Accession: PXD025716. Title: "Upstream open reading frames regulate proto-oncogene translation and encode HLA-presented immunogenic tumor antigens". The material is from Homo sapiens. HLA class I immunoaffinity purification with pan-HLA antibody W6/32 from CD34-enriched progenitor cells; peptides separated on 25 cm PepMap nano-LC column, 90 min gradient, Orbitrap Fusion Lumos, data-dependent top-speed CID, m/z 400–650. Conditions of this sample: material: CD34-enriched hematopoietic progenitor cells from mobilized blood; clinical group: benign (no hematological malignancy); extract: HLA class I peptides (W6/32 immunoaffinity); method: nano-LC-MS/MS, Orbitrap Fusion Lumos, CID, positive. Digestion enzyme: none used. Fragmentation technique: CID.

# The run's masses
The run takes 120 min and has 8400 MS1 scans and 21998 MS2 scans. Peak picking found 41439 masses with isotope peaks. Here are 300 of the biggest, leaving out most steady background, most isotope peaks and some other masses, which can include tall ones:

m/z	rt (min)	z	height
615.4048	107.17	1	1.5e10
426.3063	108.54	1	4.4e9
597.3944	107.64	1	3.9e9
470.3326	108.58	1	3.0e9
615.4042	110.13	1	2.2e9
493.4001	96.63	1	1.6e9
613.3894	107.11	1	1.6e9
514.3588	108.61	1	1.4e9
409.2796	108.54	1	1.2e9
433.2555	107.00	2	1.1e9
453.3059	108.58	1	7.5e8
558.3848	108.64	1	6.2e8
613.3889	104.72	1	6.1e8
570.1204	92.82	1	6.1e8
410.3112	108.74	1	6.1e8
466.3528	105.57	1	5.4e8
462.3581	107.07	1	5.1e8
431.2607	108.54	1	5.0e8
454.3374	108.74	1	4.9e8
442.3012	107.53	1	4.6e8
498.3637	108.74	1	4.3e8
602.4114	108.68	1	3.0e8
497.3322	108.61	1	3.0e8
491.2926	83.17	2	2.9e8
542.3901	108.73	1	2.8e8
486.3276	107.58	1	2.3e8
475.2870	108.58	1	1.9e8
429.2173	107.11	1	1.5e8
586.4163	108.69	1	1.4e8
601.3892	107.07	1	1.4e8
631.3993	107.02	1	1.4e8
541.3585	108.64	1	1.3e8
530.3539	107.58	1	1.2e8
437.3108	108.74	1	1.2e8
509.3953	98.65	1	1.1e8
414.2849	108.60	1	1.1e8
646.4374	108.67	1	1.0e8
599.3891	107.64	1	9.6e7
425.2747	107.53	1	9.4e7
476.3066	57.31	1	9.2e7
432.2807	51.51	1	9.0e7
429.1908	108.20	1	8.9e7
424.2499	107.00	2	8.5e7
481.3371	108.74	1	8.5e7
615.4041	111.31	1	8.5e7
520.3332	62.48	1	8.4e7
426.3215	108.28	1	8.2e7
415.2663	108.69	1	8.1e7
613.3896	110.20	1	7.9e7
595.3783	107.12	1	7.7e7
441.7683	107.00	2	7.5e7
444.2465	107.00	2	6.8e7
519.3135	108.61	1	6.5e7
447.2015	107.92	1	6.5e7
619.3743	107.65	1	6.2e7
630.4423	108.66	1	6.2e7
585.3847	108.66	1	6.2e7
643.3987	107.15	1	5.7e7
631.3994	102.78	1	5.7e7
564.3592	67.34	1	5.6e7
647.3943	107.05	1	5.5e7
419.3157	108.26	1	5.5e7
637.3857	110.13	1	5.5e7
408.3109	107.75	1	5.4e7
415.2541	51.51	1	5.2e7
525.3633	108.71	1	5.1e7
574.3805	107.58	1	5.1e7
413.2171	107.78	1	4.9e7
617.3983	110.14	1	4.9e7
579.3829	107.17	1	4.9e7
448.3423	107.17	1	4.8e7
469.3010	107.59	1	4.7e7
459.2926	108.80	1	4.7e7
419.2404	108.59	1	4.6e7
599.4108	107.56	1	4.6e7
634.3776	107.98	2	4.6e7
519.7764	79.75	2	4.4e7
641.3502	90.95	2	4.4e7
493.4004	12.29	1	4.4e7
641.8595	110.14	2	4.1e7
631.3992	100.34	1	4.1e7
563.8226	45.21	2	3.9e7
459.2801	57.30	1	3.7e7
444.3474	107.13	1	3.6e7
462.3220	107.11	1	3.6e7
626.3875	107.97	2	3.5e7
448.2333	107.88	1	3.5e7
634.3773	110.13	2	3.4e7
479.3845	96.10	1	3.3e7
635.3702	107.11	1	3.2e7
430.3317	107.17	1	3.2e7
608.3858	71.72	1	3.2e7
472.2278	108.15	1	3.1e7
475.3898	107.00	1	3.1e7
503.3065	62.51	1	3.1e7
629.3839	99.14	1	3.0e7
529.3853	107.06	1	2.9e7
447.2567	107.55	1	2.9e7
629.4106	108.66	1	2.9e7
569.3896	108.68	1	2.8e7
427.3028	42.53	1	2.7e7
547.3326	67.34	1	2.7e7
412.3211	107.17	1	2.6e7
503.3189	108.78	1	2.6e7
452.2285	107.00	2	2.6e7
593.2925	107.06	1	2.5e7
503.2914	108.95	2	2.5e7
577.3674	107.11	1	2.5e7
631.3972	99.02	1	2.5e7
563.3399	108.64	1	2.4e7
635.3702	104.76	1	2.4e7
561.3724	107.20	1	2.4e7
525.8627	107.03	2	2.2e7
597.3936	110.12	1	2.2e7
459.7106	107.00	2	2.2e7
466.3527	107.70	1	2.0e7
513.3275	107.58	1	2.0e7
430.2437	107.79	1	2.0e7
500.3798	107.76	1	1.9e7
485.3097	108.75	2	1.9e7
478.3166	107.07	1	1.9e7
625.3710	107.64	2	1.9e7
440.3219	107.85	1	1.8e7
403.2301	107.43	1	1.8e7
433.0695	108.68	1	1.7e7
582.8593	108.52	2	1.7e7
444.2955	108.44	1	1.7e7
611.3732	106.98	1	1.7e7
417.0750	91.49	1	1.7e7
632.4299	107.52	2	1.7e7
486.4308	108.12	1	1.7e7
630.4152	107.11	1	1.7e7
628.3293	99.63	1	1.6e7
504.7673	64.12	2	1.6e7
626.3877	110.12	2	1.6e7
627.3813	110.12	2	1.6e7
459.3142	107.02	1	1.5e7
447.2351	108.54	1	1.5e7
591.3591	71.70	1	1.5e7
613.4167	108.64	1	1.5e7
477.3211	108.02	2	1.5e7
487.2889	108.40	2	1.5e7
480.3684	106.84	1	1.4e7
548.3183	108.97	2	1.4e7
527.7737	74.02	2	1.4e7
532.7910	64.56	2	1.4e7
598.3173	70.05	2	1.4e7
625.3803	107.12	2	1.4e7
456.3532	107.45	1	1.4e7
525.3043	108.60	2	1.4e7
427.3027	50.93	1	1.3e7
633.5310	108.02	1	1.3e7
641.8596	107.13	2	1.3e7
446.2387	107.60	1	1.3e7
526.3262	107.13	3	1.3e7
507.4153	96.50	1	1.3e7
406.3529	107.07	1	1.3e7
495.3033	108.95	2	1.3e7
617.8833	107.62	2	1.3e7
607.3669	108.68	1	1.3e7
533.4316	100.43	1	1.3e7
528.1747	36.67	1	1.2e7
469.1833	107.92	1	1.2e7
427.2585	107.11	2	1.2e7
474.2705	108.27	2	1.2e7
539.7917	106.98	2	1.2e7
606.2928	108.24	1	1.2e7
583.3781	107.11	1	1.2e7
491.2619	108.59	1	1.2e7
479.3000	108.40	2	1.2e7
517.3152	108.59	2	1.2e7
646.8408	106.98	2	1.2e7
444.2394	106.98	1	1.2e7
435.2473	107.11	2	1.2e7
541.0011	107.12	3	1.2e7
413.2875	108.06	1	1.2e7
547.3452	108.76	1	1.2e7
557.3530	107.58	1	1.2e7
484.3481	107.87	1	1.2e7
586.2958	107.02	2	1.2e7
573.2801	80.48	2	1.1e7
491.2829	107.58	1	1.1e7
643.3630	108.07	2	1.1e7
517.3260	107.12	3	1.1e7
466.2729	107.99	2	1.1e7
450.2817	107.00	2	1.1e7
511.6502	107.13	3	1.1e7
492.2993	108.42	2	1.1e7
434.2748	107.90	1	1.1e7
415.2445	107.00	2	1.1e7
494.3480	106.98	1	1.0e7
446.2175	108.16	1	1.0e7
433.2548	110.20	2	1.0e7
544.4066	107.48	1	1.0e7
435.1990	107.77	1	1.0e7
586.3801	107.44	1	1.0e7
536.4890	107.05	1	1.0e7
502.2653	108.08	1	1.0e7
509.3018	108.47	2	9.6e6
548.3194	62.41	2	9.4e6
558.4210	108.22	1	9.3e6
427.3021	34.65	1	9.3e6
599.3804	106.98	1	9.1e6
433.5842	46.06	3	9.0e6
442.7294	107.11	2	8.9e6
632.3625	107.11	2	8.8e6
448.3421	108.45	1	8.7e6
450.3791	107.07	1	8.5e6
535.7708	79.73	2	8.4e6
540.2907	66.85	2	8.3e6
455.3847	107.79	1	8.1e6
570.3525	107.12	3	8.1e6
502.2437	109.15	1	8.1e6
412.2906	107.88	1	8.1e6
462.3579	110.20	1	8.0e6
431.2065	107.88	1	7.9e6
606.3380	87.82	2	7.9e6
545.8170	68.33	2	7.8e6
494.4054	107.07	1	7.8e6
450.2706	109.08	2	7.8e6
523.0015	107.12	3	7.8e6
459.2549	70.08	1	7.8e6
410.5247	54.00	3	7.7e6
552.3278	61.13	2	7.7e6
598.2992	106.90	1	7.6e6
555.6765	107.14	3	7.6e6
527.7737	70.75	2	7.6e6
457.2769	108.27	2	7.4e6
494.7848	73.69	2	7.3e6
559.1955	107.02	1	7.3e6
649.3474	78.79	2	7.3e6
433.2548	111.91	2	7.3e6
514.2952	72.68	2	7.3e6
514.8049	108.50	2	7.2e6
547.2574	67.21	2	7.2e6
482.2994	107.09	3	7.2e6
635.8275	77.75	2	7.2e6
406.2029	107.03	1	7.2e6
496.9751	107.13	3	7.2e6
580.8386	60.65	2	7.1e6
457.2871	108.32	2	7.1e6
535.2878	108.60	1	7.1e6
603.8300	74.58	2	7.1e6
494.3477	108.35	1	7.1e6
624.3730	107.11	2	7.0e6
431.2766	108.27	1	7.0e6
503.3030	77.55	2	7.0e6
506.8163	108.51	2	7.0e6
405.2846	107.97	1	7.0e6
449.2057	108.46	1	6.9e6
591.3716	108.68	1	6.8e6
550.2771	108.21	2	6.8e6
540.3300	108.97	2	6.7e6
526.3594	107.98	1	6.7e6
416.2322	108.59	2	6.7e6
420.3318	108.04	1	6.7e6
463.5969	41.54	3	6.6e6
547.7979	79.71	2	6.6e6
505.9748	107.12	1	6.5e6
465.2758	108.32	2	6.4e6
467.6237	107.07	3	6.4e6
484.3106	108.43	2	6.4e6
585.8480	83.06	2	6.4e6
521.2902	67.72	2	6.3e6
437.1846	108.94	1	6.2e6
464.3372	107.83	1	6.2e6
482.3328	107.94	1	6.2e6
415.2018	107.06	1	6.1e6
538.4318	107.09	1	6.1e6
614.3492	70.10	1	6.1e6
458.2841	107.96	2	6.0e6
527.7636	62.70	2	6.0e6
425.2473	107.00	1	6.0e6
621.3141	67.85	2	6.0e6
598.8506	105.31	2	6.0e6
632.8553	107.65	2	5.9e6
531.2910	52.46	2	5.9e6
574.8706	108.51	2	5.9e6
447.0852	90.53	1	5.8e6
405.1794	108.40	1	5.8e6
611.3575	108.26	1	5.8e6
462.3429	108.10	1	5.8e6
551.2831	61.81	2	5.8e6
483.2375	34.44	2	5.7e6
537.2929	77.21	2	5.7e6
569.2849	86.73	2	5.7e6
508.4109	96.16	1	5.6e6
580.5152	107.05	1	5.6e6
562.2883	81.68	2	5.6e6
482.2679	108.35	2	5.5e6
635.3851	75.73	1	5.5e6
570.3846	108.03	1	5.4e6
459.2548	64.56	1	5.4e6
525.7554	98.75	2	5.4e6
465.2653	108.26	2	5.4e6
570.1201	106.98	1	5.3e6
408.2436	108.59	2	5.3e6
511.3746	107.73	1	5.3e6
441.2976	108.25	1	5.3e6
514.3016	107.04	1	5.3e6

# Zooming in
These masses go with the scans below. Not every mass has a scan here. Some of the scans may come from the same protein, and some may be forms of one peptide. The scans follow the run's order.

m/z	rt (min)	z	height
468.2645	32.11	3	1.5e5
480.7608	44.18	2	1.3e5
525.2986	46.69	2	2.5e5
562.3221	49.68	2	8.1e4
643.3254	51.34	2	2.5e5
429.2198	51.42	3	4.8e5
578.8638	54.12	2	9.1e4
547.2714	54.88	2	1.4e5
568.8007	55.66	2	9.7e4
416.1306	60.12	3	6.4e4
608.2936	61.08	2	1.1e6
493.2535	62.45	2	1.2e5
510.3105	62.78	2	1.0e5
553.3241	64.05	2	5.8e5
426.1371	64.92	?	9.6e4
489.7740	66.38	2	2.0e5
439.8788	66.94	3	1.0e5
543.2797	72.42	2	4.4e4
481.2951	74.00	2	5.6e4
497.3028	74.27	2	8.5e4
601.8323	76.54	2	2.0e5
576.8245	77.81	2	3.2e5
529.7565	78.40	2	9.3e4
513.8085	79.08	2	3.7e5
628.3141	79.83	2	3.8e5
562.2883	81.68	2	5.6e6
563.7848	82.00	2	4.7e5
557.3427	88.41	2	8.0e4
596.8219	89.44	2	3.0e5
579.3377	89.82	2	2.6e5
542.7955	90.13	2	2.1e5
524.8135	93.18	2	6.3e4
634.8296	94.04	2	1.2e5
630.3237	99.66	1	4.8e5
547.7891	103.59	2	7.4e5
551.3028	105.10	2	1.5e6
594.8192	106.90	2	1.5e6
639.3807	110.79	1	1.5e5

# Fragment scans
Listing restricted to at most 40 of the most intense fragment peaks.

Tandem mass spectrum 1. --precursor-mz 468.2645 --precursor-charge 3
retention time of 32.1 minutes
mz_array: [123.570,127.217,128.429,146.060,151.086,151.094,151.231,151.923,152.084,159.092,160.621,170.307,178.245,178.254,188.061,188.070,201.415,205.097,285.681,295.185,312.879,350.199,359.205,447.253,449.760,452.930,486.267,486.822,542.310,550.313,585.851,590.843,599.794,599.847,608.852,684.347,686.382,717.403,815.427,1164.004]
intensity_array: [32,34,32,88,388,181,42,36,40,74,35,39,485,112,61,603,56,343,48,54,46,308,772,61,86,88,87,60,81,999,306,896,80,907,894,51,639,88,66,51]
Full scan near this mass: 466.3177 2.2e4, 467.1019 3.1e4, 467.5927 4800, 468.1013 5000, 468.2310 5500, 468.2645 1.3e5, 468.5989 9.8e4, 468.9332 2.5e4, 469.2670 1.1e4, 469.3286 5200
Fragment ions: 205.097 -> y1 +W, 717.403 -> y5, 359.205 -> y5++, 686.382 -> b6, 815.427 -> b7 +E, 486.267 -> b8++ +R, 550.313 -> b9++ +K, 599.847 -> b10++ +V, 350.199 -> y5-H2O++, 590.843 -> b10-H2O++, 159.092 -> immonium W
Best hit: RVLSTEERKVW, probability 0.99

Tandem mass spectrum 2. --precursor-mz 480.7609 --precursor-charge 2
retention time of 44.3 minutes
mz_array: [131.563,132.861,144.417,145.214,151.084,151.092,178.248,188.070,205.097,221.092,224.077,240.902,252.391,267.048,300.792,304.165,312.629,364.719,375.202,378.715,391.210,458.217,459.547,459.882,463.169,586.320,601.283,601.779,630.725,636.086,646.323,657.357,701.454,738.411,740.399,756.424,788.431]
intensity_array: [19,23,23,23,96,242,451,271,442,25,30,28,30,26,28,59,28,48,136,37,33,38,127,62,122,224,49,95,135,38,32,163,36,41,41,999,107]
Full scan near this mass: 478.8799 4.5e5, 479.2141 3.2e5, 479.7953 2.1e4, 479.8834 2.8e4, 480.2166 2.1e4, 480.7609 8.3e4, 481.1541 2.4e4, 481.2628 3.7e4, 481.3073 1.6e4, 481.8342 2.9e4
Fragment ions: 205.097 -> y1 +W, 304.165 -> y2 +V, 375.202 -> y3 +A, 788.431 -> y7, 586.320 -> b6, 657.357 -> b7 +A, 756.424 -> b8 +V, 378.715 -> b8++, 738.411 -> b8-H2O
Best hit: ATKDAVAVW, probability 0.99

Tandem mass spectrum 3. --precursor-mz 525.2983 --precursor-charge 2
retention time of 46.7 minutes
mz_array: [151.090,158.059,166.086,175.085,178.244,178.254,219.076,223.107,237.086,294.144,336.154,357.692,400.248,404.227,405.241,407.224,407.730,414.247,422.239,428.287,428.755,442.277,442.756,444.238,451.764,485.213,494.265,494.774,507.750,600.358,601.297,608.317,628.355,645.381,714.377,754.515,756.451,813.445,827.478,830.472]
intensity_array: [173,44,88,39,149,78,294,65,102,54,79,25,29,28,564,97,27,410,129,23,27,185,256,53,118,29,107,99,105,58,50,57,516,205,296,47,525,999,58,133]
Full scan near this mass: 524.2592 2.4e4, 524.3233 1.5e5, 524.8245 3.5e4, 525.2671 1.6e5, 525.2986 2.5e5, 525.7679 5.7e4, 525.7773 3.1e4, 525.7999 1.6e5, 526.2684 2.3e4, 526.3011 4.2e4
Fragment ions: 166.086 -> y1 +F, 223.107 -> y2 +G, 294.144 -> y3 +A, 422.239 -> y4 +K, 608.317 -> y5 +W, 442.277 -> b4, 628.355 -> b5 +W, 756.451 -> b6 +K, 414.247 -> b7++ +A, 442.756 -> b8++ +G, 404.227 -> y4-H2O, 405.241 -> b7-H2O++, 600.358 -> a5
Best hit: RTALWKAGF, probability 0.99

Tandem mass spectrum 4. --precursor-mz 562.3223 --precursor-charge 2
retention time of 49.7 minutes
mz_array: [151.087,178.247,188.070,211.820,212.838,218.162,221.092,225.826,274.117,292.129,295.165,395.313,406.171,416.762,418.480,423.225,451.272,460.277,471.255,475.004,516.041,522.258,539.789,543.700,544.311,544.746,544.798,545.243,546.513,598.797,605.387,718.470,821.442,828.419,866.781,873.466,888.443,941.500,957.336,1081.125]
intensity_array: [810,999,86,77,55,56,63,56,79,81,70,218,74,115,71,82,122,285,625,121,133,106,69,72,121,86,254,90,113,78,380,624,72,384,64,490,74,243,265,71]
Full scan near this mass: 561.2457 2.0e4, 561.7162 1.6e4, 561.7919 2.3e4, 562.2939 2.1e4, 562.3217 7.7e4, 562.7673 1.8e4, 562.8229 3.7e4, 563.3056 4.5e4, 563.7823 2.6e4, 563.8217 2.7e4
Fragment ions: 292.129 -> y2 +SW, 406.171 -> y3 +N, 605.387 -> b5, 718.470 -> b6 +I, 416.762 -> b7++ +N, 460.277 -> b8++ +S, 274.117 -> y2-H2O, 451.272 -> b8-H2O++
Best hit: VVRLHINSW, probability 0.99

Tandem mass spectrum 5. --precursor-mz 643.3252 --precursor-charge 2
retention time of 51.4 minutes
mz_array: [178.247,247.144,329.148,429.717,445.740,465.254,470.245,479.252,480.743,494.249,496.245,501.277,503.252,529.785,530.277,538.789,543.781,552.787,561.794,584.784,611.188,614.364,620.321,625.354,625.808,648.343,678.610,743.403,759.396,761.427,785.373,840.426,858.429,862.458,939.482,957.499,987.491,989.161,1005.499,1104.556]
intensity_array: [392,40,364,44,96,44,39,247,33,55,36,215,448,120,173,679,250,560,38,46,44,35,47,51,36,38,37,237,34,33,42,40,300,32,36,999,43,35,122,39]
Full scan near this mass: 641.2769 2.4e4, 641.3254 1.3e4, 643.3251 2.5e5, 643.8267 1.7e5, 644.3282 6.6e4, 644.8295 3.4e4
Fragment ions: 329.148 -> y2 +FY, 785.373 -> y6, 501.277 -> b4, 614.364 -> b5 +I, 743.403 -> b6 +E, 858.429 -> b7 +D, 429.717 -> b7++, 957.499 -> b8 +V, 479.252 -> b8++, 1104.556 -> b9 +F, 552.787 -> b9++, 840.426 -> b7-H2O, 939.482 -> b8-H2O, 470.245 -> b8-H2O++, 543.781 -> b9-H2O++, 247.144 -> int(VF)
Best hit: RTKDIEDVFY, probability 0.99

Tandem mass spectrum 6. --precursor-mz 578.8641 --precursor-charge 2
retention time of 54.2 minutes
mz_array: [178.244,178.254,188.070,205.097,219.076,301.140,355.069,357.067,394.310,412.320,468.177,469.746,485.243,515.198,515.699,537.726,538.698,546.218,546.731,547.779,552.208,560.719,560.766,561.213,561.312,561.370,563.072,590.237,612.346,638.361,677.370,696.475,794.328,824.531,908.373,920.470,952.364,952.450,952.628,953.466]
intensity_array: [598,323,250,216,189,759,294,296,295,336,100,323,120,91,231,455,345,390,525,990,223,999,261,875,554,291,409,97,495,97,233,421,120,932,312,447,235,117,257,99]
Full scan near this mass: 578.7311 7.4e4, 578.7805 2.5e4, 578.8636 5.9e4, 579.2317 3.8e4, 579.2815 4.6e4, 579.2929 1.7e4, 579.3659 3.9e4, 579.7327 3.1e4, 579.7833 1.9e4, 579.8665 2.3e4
Fragment ions: 205.097 -> y1 +W, 696.475 -> b6, 824.531 -> b7 +Q, 952.628 -> b8 +K
Best hit: RIVTIIQKW, probability 0.90

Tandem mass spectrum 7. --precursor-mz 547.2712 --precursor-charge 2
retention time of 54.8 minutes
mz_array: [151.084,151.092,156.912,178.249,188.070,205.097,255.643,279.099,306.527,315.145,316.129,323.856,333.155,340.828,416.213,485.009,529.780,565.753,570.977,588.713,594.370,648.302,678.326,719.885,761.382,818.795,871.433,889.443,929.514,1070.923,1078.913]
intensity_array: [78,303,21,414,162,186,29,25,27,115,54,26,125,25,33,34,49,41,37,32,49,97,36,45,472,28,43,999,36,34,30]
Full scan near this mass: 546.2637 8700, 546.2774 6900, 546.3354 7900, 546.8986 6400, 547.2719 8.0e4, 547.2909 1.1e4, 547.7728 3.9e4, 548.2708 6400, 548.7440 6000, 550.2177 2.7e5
Fragment ions: 205.097 -> y1 +W, 333.155 -> y2 +Q, 678.326 -> y5 +TMI, 416.213 -> b4, 648.302 -> b6 +TM, 761.382 -> b7 +I, 889.443 -> b8 +Q, 315.145 -> y2-H2O, 316.129 -> y2-NH3, 871.433 -> b8-H2O
Best hit: KTGETMIQW, probability 0.99

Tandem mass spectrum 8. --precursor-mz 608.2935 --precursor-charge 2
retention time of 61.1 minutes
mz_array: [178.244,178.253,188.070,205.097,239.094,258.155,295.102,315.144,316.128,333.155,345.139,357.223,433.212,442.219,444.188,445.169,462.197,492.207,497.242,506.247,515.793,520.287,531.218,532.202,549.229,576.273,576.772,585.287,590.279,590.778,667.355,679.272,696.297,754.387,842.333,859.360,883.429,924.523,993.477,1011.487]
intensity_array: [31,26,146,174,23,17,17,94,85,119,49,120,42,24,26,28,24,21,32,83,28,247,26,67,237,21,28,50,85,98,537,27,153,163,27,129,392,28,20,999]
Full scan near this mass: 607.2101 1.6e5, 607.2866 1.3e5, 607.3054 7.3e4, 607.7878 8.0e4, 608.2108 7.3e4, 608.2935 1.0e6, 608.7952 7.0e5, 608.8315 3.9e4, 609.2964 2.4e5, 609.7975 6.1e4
Fragment ions: 205.097 -> y1 +W, 333.155 -> y2 +Q, 462.197 -> y3 +E, 549.229 -> y4 +S, 696.297 -> y5 +F, 859.360 -> y6 +Y, 258.155 -> b2 +RT, 357.223 -> b3 +V, 520.287 -> b4 +Y, 667.355 -> b5 +F, 754.387 -> b6 +S, 883.429 -> b7 +E, 442.219 -> b7++, 1011.487 -> b8 +Q, 506.247 -> b8++, 315.144 -> y2-H2O, 316.128 -> y2-NH3, 444.188 -> y3-H2O, 445.169 -> y3-NH3, 531.218 -> y4-H2O, 532.202 -> y4-NH3, 679.272 -> y5-NH3, 842.333 -> y6-NH3, 433.212 -> b7-H2O++, 993.477 -> b8-H2O, 497.242 -> b8-H2O++, 345.139 -> int(SEQ), 492.207 -> int(FSEQ)
Best hit: RTVYFSEQW, probability 0.99

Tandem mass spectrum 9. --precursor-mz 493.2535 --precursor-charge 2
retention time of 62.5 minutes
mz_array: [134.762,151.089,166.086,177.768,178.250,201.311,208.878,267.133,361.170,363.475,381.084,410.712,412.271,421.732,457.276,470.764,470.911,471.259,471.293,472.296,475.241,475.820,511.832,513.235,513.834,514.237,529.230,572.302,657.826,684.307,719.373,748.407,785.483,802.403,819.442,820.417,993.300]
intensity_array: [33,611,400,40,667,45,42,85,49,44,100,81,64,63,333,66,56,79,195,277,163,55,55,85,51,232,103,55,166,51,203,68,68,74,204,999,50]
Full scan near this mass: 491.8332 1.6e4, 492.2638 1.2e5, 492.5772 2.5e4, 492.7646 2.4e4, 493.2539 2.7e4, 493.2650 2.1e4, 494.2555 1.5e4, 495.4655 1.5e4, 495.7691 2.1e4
Fragment ions: 166.086 -> y1 +F, 267.133 -> y2 +T, 529.230 -> y4 +DF, 457.276 -> b5, 572.302 -> b6 +D, 719.373 -> b7 +F, 820.417 -> b8 +T, 410.712 -> b8++, 802.403 -> b8-H2O
Best hit: KSLGADFTF, probability 0.99

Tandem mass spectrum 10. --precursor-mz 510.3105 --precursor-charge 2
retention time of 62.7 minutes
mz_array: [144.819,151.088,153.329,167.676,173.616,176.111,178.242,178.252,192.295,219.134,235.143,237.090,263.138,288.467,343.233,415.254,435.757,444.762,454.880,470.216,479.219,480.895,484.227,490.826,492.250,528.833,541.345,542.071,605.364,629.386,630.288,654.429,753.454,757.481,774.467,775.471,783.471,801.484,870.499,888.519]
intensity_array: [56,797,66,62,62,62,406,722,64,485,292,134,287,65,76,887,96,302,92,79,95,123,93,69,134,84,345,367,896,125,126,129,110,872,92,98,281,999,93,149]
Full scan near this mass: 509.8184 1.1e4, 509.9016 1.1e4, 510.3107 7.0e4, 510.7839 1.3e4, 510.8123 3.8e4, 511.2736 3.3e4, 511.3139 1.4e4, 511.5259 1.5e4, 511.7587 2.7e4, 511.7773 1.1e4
Fragment ions: 219.134 -> y2 +SL, 415.254 -> y4 +PV, 629.386 -> y6 +LT, 757.481 -> y7 +K, 263.138 -> b2 +YV, 605.364 -> b5 +KLT, 801.484 -> b7 +PV, 888.519 -> b8 +S, 444.762 -> b8++, 783.471 -> b7-H2O, 870.499 -> b8-H2O, 435.757 -> b8-H2O++, 235.143 -> a2, 343.233 -> int(KLT)
Best hit: YVKLTPVSL, probability 0.99

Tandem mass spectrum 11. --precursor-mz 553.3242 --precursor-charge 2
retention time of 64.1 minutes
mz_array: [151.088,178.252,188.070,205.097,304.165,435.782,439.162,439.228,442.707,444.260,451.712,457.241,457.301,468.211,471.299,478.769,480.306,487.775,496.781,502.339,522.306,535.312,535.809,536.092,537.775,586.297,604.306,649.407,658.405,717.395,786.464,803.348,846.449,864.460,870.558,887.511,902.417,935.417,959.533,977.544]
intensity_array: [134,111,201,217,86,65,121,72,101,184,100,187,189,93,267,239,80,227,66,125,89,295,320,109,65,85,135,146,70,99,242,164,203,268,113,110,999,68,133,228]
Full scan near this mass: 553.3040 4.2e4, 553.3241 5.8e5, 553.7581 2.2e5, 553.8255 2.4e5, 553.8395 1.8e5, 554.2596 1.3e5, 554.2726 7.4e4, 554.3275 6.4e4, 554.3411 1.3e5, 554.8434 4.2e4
Fragment ions: 457.241 -> y4, 604.306 -> y5 +F, 717.395 -> y6 +L, 864.460 -> y7 +F, 977.544 -> y8 +L, 502.339 -> b4, 649.407 -> b5 +F, 786.464 -> b6 +H, 887.511 -> b7 +T, 444.260 -> b7++, 487.775 -> b8++ +S, 439.228 -> y4-H2O, 586.297 -> y5-H2O, 846.449 -> y7-H2O, 959.533 -> y8-H2O, 478.769 -> b8-H2O++
Best hit: KLFLFHTSL, probability 0.99

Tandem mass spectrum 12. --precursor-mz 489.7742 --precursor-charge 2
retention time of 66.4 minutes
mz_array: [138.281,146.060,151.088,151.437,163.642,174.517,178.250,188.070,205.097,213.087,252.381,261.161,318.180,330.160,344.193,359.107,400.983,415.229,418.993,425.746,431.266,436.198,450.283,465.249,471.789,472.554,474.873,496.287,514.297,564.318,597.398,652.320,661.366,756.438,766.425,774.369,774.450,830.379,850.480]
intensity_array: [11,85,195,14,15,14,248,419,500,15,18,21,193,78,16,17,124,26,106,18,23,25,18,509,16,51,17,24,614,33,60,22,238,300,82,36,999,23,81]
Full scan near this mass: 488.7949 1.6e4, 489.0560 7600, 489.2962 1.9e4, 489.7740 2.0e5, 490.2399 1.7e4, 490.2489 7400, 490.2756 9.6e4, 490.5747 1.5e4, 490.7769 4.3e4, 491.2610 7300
Fragment ions: 205.097 -> y1 +W, 318.180 -> y2 +L, 465.249 -> y3 +F, 564.318 -> y4 +V, 850.480 -> y7 +SKA, 425.746 -> y7++, 344.193 -> b4, 415.229 -> b5 +A, 514.297 -> b6 +V, 661.366 -> b7 +F, 774.450 -> b8 +L, 496.287 -> b6-H2O, 756.438 -> b8-H2O, 261.161 -> int(FL), 431.266 -> int(AVFL)
Best hit: GASKAVFLW, probability 0.99

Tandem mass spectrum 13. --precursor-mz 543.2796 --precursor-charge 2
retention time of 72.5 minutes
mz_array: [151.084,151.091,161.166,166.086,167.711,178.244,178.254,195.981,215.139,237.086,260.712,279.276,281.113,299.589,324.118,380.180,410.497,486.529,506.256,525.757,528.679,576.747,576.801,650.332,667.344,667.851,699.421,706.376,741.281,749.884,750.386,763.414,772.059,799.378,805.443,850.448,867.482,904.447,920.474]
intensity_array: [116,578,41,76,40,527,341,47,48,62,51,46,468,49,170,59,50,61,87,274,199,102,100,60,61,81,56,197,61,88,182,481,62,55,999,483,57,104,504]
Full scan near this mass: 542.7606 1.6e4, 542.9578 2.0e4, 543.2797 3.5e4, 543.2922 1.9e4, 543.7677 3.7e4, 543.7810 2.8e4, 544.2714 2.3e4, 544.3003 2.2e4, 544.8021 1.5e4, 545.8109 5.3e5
Fragment ions: 166.086 -> y1 +F, 281.113 -> y2 +D, 380.180 -> y3 +V, 506.256 -> b4, 706.376 -> b6 +SL, 805.443 -> b7 +V, 920.474 -> b8 +D
Best hit: KTFESLVDF, probability 0.99

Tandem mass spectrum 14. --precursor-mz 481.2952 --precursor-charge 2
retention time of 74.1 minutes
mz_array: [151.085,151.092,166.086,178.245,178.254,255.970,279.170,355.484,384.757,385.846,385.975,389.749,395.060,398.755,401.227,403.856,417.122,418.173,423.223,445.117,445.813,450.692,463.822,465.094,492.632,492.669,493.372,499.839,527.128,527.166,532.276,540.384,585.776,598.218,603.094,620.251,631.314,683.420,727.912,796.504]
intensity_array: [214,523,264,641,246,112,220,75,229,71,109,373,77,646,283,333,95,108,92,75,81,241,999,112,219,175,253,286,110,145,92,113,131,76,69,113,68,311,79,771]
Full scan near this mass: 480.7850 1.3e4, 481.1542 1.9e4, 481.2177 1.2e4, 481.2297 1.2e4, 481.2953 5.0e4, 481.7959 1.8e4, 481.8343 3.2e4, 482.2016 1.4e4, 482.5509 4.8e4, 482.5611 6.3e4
Fragment ions: 166.086 -> y1 +F, 279.170 -> y2 +I, 423.223 -> y4 +GS, 683.420 -> b7, 796.504 -> b8 +I, 398.755 -> b8++, 389.749 -> b8-H2O++
Best hit: LLVGRGSIF, probability 0.50

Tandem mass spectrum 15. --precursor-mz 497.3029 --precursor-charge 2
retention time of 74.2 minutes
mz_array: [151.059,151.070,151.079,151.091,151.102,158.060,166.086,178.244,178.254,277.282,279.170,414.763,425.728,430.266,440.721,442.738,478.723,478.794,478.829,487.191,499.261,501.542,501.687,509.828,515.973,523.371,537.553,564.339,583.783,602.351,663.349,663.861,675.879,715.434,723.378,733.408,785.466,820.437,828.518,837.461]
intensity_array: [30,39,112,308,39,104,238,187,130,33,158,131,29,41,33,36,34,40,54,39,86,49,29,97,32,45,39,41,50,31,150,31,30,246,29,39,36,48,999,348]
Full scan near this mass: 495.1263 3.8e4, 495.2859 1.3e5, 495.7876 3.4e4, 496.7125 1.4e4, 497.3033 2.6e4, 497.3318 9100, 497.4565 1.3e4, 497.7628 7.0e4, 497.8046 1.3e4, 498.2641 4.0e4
Fragment ions: 166.086 -> y1 +F, 279.170 -> y2 +L, 564.339 -> y5 +TAL, 430.266 -> b4, 602.351 -> b6 +TA, 715.434 -> b7 +L, 828.518 -> b8 +L, 414.763 -> b8++
Best hit: KSTITALLF, probability 0.99

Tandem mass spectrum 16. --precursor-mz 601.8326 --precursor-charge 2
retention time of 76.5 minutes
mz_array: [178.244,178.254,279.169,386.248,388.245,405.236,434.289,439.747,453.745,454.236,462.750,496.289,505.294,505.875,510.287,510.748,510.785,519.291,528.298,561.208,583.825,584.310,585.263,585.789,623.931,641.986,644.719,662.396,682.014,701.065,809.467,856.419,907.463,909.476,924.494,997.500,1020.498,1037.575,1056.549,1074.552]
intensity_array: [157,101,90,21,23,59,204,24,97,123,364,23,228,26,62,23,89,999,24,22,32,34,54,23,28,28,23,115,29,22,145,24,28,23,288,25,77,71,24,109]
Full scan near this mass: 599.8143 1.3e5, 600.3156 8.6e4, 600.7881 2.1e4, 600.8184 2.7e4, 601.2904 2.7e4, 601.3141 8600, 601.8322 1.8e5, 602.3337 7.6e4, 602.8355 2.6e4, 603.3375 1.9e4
Fragment ions: 279.169 -> y2 +LF, 1074.552 -> y8, 386.248 -> b3 +KTR, 662.396 -> b5 +YI, 809.467 -> b6 +F, 405.236 -> b6++, 924.494 -> b7 +D, 462.750 -> b7++, 1037.575 -> b8 +L, 519.291 -> b8++, 1056.549 -> y8-H2O, 907.463 -> b7-NH3, 453.745 -> b7-H2O++, 454.236 -> b7-NH3++, 510.287 -> b8-H2O++
Best hit: KTRYIFDLF, probability 0.99

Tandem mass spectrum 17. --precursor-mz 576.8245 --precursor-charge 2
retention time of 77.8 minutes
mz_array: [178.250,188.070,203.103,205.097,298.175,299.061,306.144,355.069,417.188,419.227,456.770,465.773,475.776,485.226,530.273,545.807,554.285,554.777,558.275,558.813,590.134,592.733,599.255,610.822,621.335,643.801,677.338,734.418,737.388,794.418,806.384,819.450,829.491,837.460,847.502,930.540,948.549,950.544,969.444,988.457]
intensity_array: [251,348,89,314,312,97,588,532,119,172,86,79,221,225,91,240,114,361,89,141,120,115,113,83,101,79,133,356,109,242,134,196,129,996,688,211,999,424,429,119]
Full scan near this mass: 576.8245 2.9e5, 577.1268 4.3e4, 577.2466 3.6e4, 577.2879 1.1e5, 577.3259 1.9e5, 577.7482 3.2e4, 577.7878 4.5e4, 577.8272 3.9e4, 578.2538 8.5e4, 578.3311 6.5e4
Fragment ions: 205.097 -> y1 +W, 306.144 -> y2 +T, 419.227 -> y3 +L, 837.460 -> y7, 950.544 -> y8 +I, 475.776 -> y8++, 203.103 -> b2 +TT, 621.335 -> b6, 734.418 -> b7 +L, 847.502 -> b8 +L, 948.549 -> b9 +T, 819.450 -> y7-H2O, 298.175 -> b3-H2O, 829.491 -> b8-H2O, 930.540 -> b9-H2O, 465.773 -> b9-H2O++
Best hit: TTIPHALLTW, probability 0.99
Probable second peptide in the scan: AIYEFIHNF (2+, m/z 577.29): 417.188 -> y3, 530.273 -> y4, 677.338 -> y5, 737.388 -> b6, 806.384 -> y6, 969.444 -> y7

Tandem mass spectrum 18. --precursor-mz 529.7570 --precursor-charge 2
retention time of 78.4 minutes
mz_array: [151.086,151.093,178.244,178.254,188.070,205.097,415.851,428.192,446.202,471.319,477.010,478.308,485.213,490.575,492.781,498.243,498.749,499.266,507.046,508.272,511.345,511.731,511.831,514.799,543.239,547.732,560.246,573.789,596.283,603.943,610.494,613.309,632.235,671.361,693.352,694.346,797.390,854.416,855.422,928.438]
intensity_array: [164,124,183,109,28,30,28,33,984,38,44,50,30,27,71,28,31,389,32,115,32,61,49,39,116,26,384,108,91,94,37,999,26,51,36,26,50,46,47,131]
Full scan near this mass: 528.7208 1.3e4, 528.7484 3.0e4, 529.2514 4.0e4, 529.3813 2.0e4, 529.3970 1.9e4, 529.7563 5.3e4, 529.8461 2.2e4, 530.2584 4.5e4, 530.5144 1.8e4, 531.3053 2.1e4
Fragment ions: 205.097 -> y1 +W, 446.202 -> y4 +PSG, 560.246 -> y5 +N, 499.266 -> b4, 613.309 -> b5 +N, 797.390 -> b7 +PS, 854.416 -> b8 +G, 428.192 -> y4-H2O, 596.283 -> b5-NH3, 855.422 -> b8 iso1
Best hit: LAWQNPSGW, probability 0.99

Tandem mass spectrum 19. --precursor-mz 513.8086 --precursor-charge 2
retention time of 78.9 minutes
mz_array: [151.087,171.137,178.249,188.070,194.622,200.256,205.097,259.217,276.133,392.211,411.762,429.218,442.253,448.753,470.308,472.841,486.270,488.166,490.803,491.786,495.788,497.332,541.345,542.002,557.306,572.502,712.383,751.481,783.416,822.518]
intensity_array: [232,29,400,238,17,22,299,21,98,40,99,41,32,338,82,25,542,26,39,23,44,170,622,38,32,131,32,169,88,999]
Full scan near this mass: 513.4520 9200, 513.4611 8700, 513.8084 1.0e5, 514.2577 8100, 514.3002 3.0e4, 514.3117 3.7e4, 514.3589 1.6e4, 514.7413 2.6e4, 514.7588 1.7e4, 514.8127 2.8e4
Fragment ions: 205.097 -> y1 +W, 276.133 -> y2 +A, 486.270 -> y4 +PL, 557.306 -> y5 +A, 470.308 -> b4, 541.345 -> b5 +A, 751.481 -> b7 +PL, 822.518 -> b8 +A, 411.762 -> b8++
Best hit: RSILAPLAW, probability 0.99

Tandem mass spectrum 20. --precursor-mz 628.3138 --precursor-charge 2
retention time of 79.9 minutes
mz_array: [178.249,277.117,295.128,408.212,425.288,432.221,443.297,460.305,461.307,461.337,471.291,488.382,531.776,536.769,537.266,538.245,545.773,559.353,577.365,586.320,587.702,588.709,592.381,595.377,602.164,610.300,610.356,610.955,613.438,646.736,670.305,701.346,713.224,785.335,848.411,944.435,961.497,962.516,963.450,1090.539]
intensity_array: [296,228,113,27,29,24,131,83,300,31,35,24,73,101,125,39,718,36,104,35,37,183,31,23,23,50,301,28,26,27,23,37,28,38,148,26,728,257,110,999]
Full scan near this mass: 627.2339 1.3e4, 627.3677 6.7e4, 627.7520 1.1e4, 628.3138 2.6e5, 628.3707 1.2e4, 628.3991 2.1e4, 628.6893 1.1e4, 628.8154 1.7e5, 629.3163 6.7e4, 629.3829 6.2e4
Fragment ions: 295.128 -> y2 +EF, 408.212 -> y3 +L, 670.305 -> y5 +DF, 785.335 -> y6 +D, 471.291 -> b4, 586.320 -> b5 +D, 701.346 -> b6 +D, 848.411 -> b7 +F, 961.497 -> b8 +L, 1090.539 -> b9 +E, 545.773 -> b9++, 277.117 -> y2-H2O, 537.266 -> y4-H2O, 536.769 -> b9-H2O++, 443.297 -> a4
Best hit: KTLQDDFLEF, probability 0.99

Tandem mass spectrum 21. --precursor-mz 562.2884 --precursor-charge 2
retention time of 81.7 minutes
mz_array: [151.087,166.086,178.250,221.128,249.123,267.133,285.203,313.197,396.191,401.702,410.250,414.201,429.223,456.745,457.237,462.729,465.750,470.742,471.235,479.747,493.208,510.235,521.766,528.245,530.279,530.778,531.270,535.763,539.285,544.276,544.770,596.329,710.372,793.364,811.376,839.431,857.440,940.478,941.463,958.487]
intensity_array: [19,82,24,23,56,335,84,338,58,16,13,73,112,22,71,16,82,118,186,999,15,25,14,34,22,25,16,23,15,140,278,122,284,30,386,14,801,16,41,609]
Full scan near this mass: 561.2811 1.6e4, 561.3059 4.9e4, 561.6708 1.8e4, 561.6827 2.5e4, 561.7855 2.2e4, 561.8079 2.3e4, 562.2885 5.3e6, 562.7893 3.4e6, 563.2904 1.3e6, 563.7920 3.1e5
Fragment ions: 166.086 -> y1 +F, 267.133 -> y2 +T, 414.201 -> y3 +F, 528.245 -> y4 +N, 811.376 -> y6 +PW, 313.197 -> b3 +RGV, 410.250 -> b4 +P, 596.329 -> b5 +W, 710.372 -> b6 +N, 857.440 -> b7 +F, 429.223 -> b7++, 958.487 -> b8 +T, 479.747 -> b8++, 249.123 -> y2-H2O, 396.191 -> y3-H2O, 510.235 -> y4-H2O, 793.364 -> y6-H2O, 839.431 -> b7-H2O, 940.478 -> b8-H2O, 941.463 -> b8-NH3, 470.742 -> b8-H2O++, 471.235 -> b8-NH3++, 285.203 -> a3
Best hit: RGVPWNFTF, probability 0.99

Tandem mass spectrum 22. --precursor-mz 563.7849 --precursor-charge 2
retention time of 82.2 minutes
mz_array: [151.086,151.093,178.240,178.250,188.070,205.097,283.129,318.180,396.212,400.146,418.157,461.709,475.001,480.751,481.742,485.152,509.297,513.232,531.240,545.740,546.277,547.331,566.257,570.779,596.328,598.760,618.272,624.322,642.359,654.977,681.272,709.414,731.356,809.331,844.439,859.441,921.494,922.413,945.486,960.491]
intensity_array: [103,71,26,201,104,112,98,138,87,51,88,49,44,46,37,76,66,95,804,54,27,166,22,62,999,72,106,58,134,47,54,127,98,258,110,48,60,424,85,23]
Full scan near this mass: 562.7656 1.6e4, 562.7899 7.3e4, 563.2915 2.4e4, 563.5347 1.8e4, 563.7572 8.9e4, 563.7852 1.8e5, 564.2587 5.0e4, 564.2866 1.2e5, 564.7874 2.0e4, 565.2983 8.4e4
Fragment ions: 283.129 -> y2 +TY, 396.212 -> y3 +L, 509.297 -> y4 +L, 596.328 -> y5 +S, 709.414 -> y6 +I, 418.157 -> b5, 531.240 -> b6 +I, 618.272 -> b7 +S, 731.356 -> b8 +L, 844.439 -> b9 +L, 945.486 -> b10 +T, 400.146 -> b5-H2O, 513.232 -> b6-H2O
Best hit: SSDGAISLLTY, probability 0.99

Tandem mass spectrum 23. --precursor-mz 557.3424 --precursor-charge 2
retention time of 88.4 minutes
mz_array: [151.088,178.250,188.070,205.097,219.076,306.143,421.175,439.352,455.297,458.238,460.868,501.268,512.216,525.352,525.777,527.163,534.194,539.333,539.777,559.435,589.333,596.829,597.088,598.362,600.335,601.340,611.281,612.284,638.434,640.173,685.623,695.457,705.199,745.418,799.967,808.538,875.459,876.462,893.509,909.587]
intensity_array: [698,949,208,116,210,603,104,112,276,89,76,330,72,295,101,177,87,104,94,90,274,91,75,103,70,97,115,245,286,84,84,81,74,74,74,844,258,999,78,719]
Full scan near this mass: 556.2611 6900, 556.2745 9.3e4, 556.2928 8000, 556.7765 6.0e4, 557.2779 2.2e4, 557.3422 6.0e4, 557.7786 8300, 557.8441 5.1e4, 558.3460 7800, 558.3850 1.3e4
Fragment ions: 205.097 -> y1 +W, 306.143 -> y2 +T, 589.333 -> y5 +LGL, 745.418 -> y7 +GV, 525.352 -> b5, 638.434 -> b6 +L, 695.457 -> b7 +G, 808.538 -> b8 +L, 909.587 -> b9 +T, 455.297 -> b9++, 458.238 -> y4-H2O
Best hit: RVLGVLGLTW, probability 0.99

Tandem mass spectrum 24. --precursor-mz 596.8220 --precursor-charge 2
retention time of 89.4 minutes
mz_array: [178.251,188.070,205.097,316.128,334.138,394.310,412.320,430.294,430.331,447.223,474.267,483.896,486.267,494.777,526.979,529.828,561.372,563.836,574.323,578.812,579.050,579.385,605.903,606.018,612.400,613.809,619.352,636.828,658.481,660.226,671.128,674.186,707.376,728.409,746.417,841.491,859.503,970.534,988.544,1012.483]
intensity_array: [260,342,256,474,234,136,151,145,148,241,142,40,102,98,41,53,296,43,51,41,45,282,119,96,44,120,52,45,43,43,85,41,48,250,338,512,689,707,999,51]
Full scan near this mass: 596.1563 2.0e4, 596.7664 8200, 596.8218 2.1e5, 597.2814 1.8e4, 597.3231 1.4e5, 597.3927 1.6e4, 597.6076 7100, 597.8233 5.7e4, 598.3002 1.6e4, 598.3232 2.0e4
Fragment ions: 205.097 -> y1 +W, 334.138 -> y2 +E, 447.223 -> y3 +L, 707.376 -> y5 +FL, 486.267 -> b4, 746.417 -> b6 +FL, 859.503 -> b7 +L, 988.544 -> b8 +E, 494.777 -> b8++, 316.128 -> y2-H2O, 728.409 -> b6-H2O, 841.491 -> b7-H2O, 970.534 -> b8-H2O
Best hit: ETVRFLLEW, probability 0.99

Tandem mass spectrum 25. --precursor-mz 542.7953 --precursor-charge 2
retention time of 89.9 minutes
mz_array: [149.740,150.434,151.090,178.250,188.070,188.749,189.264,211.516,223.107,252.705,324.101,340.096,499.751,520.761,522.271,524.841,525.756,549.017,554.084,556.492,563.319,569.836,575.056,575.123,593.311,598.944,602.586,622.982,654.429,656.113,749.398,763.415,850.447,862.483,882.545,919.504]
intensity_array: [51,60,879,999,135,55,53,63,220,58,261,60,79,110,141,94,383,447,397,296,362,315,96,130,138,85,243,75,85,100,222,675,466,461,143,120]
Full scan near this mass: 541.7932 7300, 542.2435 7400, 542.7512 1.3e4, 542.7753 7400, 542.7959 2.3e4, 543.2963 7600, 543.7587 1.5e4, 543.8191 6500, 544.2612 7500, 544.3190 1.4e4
Fragment ions: 223.107 -> y2 +GF, 522.271 -> y4 +WI, 593.311 -> y5 +A, 563.319 -> b5, 749.398 -> b6 +W, 862.483 -> b7 +I, 919.504 -> b8 +G
Best hit: KSYLAWIGF, probability 0.99

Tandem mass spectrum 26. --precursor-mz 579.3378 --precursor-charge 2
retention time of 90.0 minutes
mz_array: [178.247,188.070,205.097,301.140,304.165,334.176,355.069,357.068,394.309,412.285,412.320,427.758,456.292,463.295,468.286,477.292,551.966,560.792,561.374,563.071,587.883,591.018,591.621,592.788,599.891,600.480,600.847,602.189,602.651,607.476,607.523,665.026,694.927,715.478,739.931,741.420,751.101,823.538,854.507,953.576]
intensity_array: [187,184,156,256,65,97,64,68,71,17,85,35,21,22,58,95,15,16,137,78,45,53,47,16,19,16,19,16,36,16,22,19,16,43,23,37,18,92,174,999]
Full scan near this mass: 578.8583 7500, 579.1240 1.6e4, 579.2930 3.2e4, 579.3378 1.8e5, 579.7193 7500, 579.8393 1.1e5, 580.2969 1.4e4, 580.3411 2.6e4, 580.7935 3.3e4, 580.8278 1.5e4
Fragment ions: 205.097 -> y1 +W, 304.165 -> y2 +V, 456.292 -> b4, 741.420 -> b7 +LGD, 854.507 -> b8 +L, 427.758 -> b8++, 953.576 -> b9 +V, 477.292 -> b9++, 468.286 -> b9-H2O++
Best hit: VSLRLGDLVW, probability 0.90

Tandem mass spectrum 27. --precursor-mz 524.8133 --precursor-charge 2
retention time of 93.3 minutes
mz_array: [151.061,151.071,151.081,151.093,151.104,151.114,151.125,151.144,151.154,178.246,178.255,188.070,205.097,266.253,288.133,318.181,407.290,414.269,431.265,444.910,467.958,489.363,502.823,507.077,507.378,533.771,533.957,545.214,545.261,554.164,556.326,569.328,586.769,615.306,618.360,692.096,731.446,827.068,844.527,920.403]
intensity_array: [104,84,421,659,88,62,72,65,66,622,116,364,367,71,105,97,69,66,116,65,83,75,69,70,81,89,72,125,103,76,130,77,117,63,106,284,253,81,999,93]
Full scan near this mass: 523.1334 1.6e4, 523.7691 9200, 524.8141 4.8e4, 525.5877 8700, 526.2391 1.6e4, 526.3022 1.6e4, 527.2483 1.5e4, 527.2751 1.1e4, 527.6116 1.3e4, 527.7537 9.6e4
Fragment ions: 205.097 -> y1 +W, 318.181 -> y2 +L, 431.265 -> y3 +L, 414.269 -> b4, 618.360 -> b6 +GF, 731.446 -> b7 +L, 844.527 -> b8 +L
Best hit: KTALGFLLW, probability 0.99

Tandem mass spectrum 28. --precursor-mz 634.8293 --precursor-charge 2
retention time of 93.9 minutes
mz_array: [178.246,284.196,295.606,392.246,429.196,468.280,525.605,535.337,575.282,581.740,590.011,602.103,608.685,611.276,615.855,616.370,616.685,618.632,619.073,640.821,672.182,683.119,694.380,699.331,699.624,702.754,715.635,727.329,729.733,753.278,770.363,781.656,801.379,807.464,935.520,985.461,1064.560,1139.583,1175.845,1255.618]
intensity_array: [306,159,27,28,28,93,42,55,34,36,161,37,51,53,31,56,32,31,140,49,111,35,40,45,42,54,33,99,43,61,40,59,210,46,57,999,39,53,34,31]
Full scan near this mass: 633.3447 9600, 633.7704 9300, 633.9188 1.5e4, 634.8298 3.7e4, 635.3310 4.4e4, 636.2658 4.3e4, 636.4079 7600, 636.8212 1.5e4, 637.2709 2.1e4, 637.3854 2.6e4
Fragment ions: 575.282 -> y4, 801.379 -> y6 +PE, 985.461 -> y8 +PS, 284.196 -> b3 +GLI, 468.280 -> b5 +PS, 694.380 -> b7 +PE, 807.464 -> b8 +L, 935.520 -> b9 +Q, 1064.560 -> b10 +E
Best hit: GLIPSPELQEW, probability 0.99

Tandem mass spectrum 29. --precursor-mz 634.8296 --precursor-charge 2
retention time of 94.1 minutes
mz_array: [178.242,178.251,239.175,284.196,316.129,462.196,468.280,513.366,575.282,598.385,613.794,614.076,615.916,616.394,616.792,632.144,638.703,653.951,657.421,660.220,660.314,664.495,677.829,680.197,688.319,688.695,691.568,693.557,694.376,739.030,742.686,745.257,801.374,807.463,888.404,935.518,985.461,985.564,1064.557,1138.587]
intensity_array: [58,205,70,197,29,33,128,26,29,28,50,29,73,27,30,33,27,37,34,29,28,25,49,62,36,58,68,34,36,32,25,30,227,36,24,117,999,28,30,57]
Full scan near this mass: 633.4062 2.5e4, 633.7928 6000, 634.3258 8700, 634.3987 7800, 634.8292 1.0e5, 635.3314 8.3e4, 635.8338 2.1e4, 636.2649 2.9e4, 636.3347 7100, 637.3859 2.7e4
Same precursor as scan 28 and at about the same time. Shared peaks include that scan's b5, b7, b8, b9, b10, y4, y6 and y8.
Fragment ions: 462.196 -> y3 +QEW, 575.282 -> y4 +L, 801.374 -> y6 +PE, 888.404 -> y7 +S, 985.461 -> y8 +P, 284.196 -> b3 +GLI, 468.280 -> b5 +PS, 694.376 -> b7 +PE, 807.463 -> b8 +L, 935.518 -> b9 +Q, 1064.557 -> b10 +E, 316.129 -> y2-H2O
Best hit: GLIPSPELQEW, probability 0.99

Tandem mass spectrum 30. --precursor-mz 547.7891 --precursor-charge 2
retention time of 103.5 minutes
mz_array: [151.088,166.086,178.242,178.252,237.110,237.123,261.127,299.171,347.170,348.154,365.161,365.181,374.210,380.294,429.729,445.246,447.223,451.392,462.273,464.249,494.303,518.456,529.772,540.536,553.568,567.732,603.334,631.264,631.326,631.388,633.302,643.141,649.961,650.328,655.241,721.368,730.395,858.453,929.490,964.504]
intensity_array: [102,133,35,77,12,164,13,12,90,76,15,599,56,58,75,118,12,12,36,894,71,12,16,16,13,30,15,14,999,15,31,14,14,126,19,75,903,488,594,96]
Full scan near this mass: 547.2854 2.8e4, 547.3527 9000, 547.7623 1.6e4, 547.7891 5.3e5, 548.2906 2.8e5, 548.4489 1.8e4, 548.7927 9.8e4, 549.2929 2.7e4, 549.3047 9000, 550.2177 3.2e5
Fragment ions: 166.086 -> y1 +F, 237.123 -> y2 +A, 365.181 -> y3 +Q, 464.249 -> y4 +V, 650.328 -> y5 +W, 721.368 -> y6 +A, 261.127 -> b2 +M[+15.9949]L, 374.210 -> b3 +L, 445.246 -> b4 +A, 631.326 -> b5 +W, 730.395 -> b6 +V, 858.453 -> b7 +Q, 929.490 -> b8 +A, 347.170 -> y3-H2O, 348.154 -> y3-NH3, 447.223 -> y4-NH3, 633.302 -> y5-NH3, 603.334 -> a5, 299.171 -> int(VQA)
Best hit: M[+15.9949]LLAWVQAF, probability 0.99

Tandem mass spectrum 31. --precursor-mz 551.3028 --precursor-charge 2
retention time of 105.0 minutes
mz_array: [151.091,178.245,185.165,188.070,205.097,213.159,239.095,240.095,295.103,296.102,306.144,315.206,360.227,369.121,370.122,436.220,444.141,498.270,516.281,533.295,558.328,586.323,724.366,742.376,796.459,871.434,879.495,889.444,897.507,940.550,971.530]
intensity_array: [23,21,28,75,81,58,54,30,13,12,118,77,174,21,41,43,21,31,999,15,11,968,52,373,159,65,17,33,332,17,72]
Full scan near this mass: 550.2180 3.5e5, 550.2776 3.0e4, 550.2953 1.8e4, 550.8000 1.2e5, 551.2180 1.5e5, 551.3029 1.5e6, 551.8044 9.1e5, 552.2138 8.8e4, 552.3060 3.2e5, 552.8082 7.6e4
Fragment ions: 205.097 -> y1 +W, 306.144 -> y2 +T, 516.281 -> y4 +PL, 742.376 -> y6 +PE, 889.444 -> y7 +F, 213.159 -> b2 +VL, 360.227 -> b3 +F, 586.323 -> b5 +PE, 796.459 -> b7 +PL, 897.507 -> b8 +T, 498.270 -> y4-H2O, 724.366 -> y6-H2O, 871.434 -> y7-H2O, 879.495 -> b8-H2O, 185.165 -> a2, 558.328 -> a5
Best hit: VLFPEPLTW, probability 0.99

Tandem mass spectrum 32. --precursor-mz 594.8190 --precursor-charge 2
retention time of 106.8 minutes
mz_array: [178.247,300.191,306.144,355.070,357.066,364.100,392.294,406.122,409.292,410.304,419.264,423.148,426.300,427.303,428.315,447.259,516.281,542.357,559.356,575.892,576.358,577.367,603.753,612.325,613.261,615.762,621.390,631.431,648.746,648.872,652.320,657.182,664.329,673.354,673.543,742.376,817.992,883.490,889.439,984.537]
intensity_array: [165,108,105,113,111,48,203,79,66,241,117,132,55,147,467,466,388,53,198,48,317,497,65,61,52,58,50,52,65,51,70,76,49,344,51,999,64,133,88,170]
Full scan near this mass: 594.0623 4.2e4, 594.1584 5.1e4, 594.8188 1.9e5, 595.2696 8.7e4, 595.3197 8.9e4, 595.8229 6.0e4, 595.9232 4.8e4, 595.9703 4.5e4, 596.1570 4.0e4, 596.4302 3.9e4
Compared with scan 31, the neutral mass is about 87.03 Da heavier. The peaks in common include that scan's y2, y4, y6 and y7. Moved by the same mass: scan 31's b2 to 300.191 (b3 here), b3 to 447.259 (b4 here), b5 to 673.354 (b6 here), b7 to 883.490 (b8 here), b8 to 984.537 (b9 here).
Fragment ions: 306.144 -> y2 +TW, 516.281 -> y4 +PL, 742.376 -> y6 +PE, 889.439 -> y7 +F, 300.191 -> b3 +SVL, 447.259 -> b4 +F, 673.354 -> b6 +PE, 883.490 -> b8 +PL, 984.537 -> b9 +T, 419.264 -> a4
Best hit: SVLFPEPLTW, probability 0.99

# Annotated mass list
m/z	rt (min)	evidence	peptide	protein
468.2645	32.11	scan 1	RVLSTEERKVW	WDHD1
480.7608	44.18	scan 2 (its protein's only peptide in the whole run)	ATKDAVAVW	IFT140 (rests on one peptide)
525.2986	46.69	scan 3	RTALWKAGF	ARFGEF1
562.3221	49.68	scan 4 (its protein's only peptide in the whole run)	VVRLHINSW	NPRL3 (rests on one peptide)
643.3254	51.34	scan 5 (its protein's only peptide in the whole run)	RTKDIEDVFY	SRSF1 (rests on one peptide)
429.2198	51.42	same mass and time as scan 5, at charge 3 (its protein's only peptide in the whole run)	RTKDIEDVFY	SRSF1 (rests on one peptide)
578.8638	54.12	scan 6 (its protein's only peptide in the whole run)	RIVTIIQKW	SPATA17 (rests on one peptide)
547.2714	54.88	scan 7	KTGETMIQW	PPP4R2
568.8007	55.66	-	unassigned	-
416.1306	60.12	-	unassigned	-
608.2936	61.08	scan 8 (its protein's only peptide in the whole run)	RTVYFSEQW	KIF11 (rests on one peptide)
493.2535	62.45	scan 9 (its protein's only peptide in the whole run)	KSLGADFTF	MMS19 (rests on one peptide)
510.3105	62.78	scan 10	YVKLTPVSL	ATRX
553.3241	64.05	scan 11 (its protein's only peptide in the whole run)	KLFLFHTSL	SEC24C (rests on one peptide)
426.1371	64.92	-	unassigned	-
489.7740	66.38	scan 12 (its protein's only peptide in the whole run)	GASKAVFLW	WSB1 (rests on one peptide)
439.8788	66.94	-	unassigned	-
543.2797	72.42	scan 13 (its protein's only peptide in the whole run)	KTFESLVDF	HADH (rests on one peptide)
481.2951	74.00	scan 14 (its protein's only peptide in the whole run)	LLVGRGSIF (uncertain)	AGXT2, if the peptide is right (rests on one peptide)
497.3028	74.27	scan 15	KSTITALLF	SGSM3
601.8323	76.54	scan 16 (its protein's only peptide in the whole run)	KTRYIFDLF	BUD31 (rests on one peptide)
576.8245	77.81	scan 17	TTIPHALLTW	ARFGEF1
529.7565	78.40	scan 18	LAWQNPSGW	MAGED1
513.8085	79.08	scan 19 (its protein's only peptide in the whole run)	RSILAPLAW	NRM (rests on one peptide)
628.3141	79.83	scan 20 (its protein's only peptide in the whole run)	KTLQDDFLEF	SERAC1 (rests on one peptide)
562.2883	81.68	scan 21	RGVPWNFTF	EPB41
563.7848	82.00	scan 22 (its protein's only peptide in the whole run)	SSDGAISLLTY	SEC13 (rests on one peptide)
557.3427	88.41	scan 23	RVLGVLGLTW	SLC9A1
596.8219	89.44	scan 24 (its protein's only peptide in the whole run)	ETVRFLLEW	RFXANK (rests on one peptide)
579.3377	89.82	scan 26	VSLRLGDLVW	GLYR1
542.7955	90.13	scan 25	KSYLAWIGF	WDHD1
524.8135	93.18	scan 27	KTALGFLLW	ABCC1
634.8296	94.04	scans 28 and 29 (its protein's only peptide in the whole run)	GLIPSPELQEW	MPP1 (or a close relative) (rests on one peptide)
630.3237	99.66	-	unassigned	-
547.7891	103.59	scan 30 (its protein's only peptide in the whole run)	M[+15.9949]LLAWVQAF	PIK3IP1 (rests on one peptide)
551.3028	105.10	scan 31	VLFPEPLTW	ABHD2
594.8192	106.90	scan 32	SVLFPEPLTW	ABHD2
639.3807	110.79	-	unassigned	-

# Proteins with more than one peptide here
- Scans 1 and 25: 2 peptides of WD repeat and HMG-box DNA-binding protein 1 (WDHD1, O75717). These scans cover residues 624-632 and 1055-1065 of its 1129 residues.
- Scans 3 and 17: 2 peptides of Brefeldin A-inhibited guanine nucleotide-exchange protein 1 (ARFGEF1, Q9Y6D6). These scans cover residues 1533-1542 and 1703-1711 of its 1849 residues.
- Scans 31 and 32: 2 peptides of Monoacylglycerol lipase ABHD2 (ABHD2, P08910). These scans cover residues 383-392 of its 425 residues.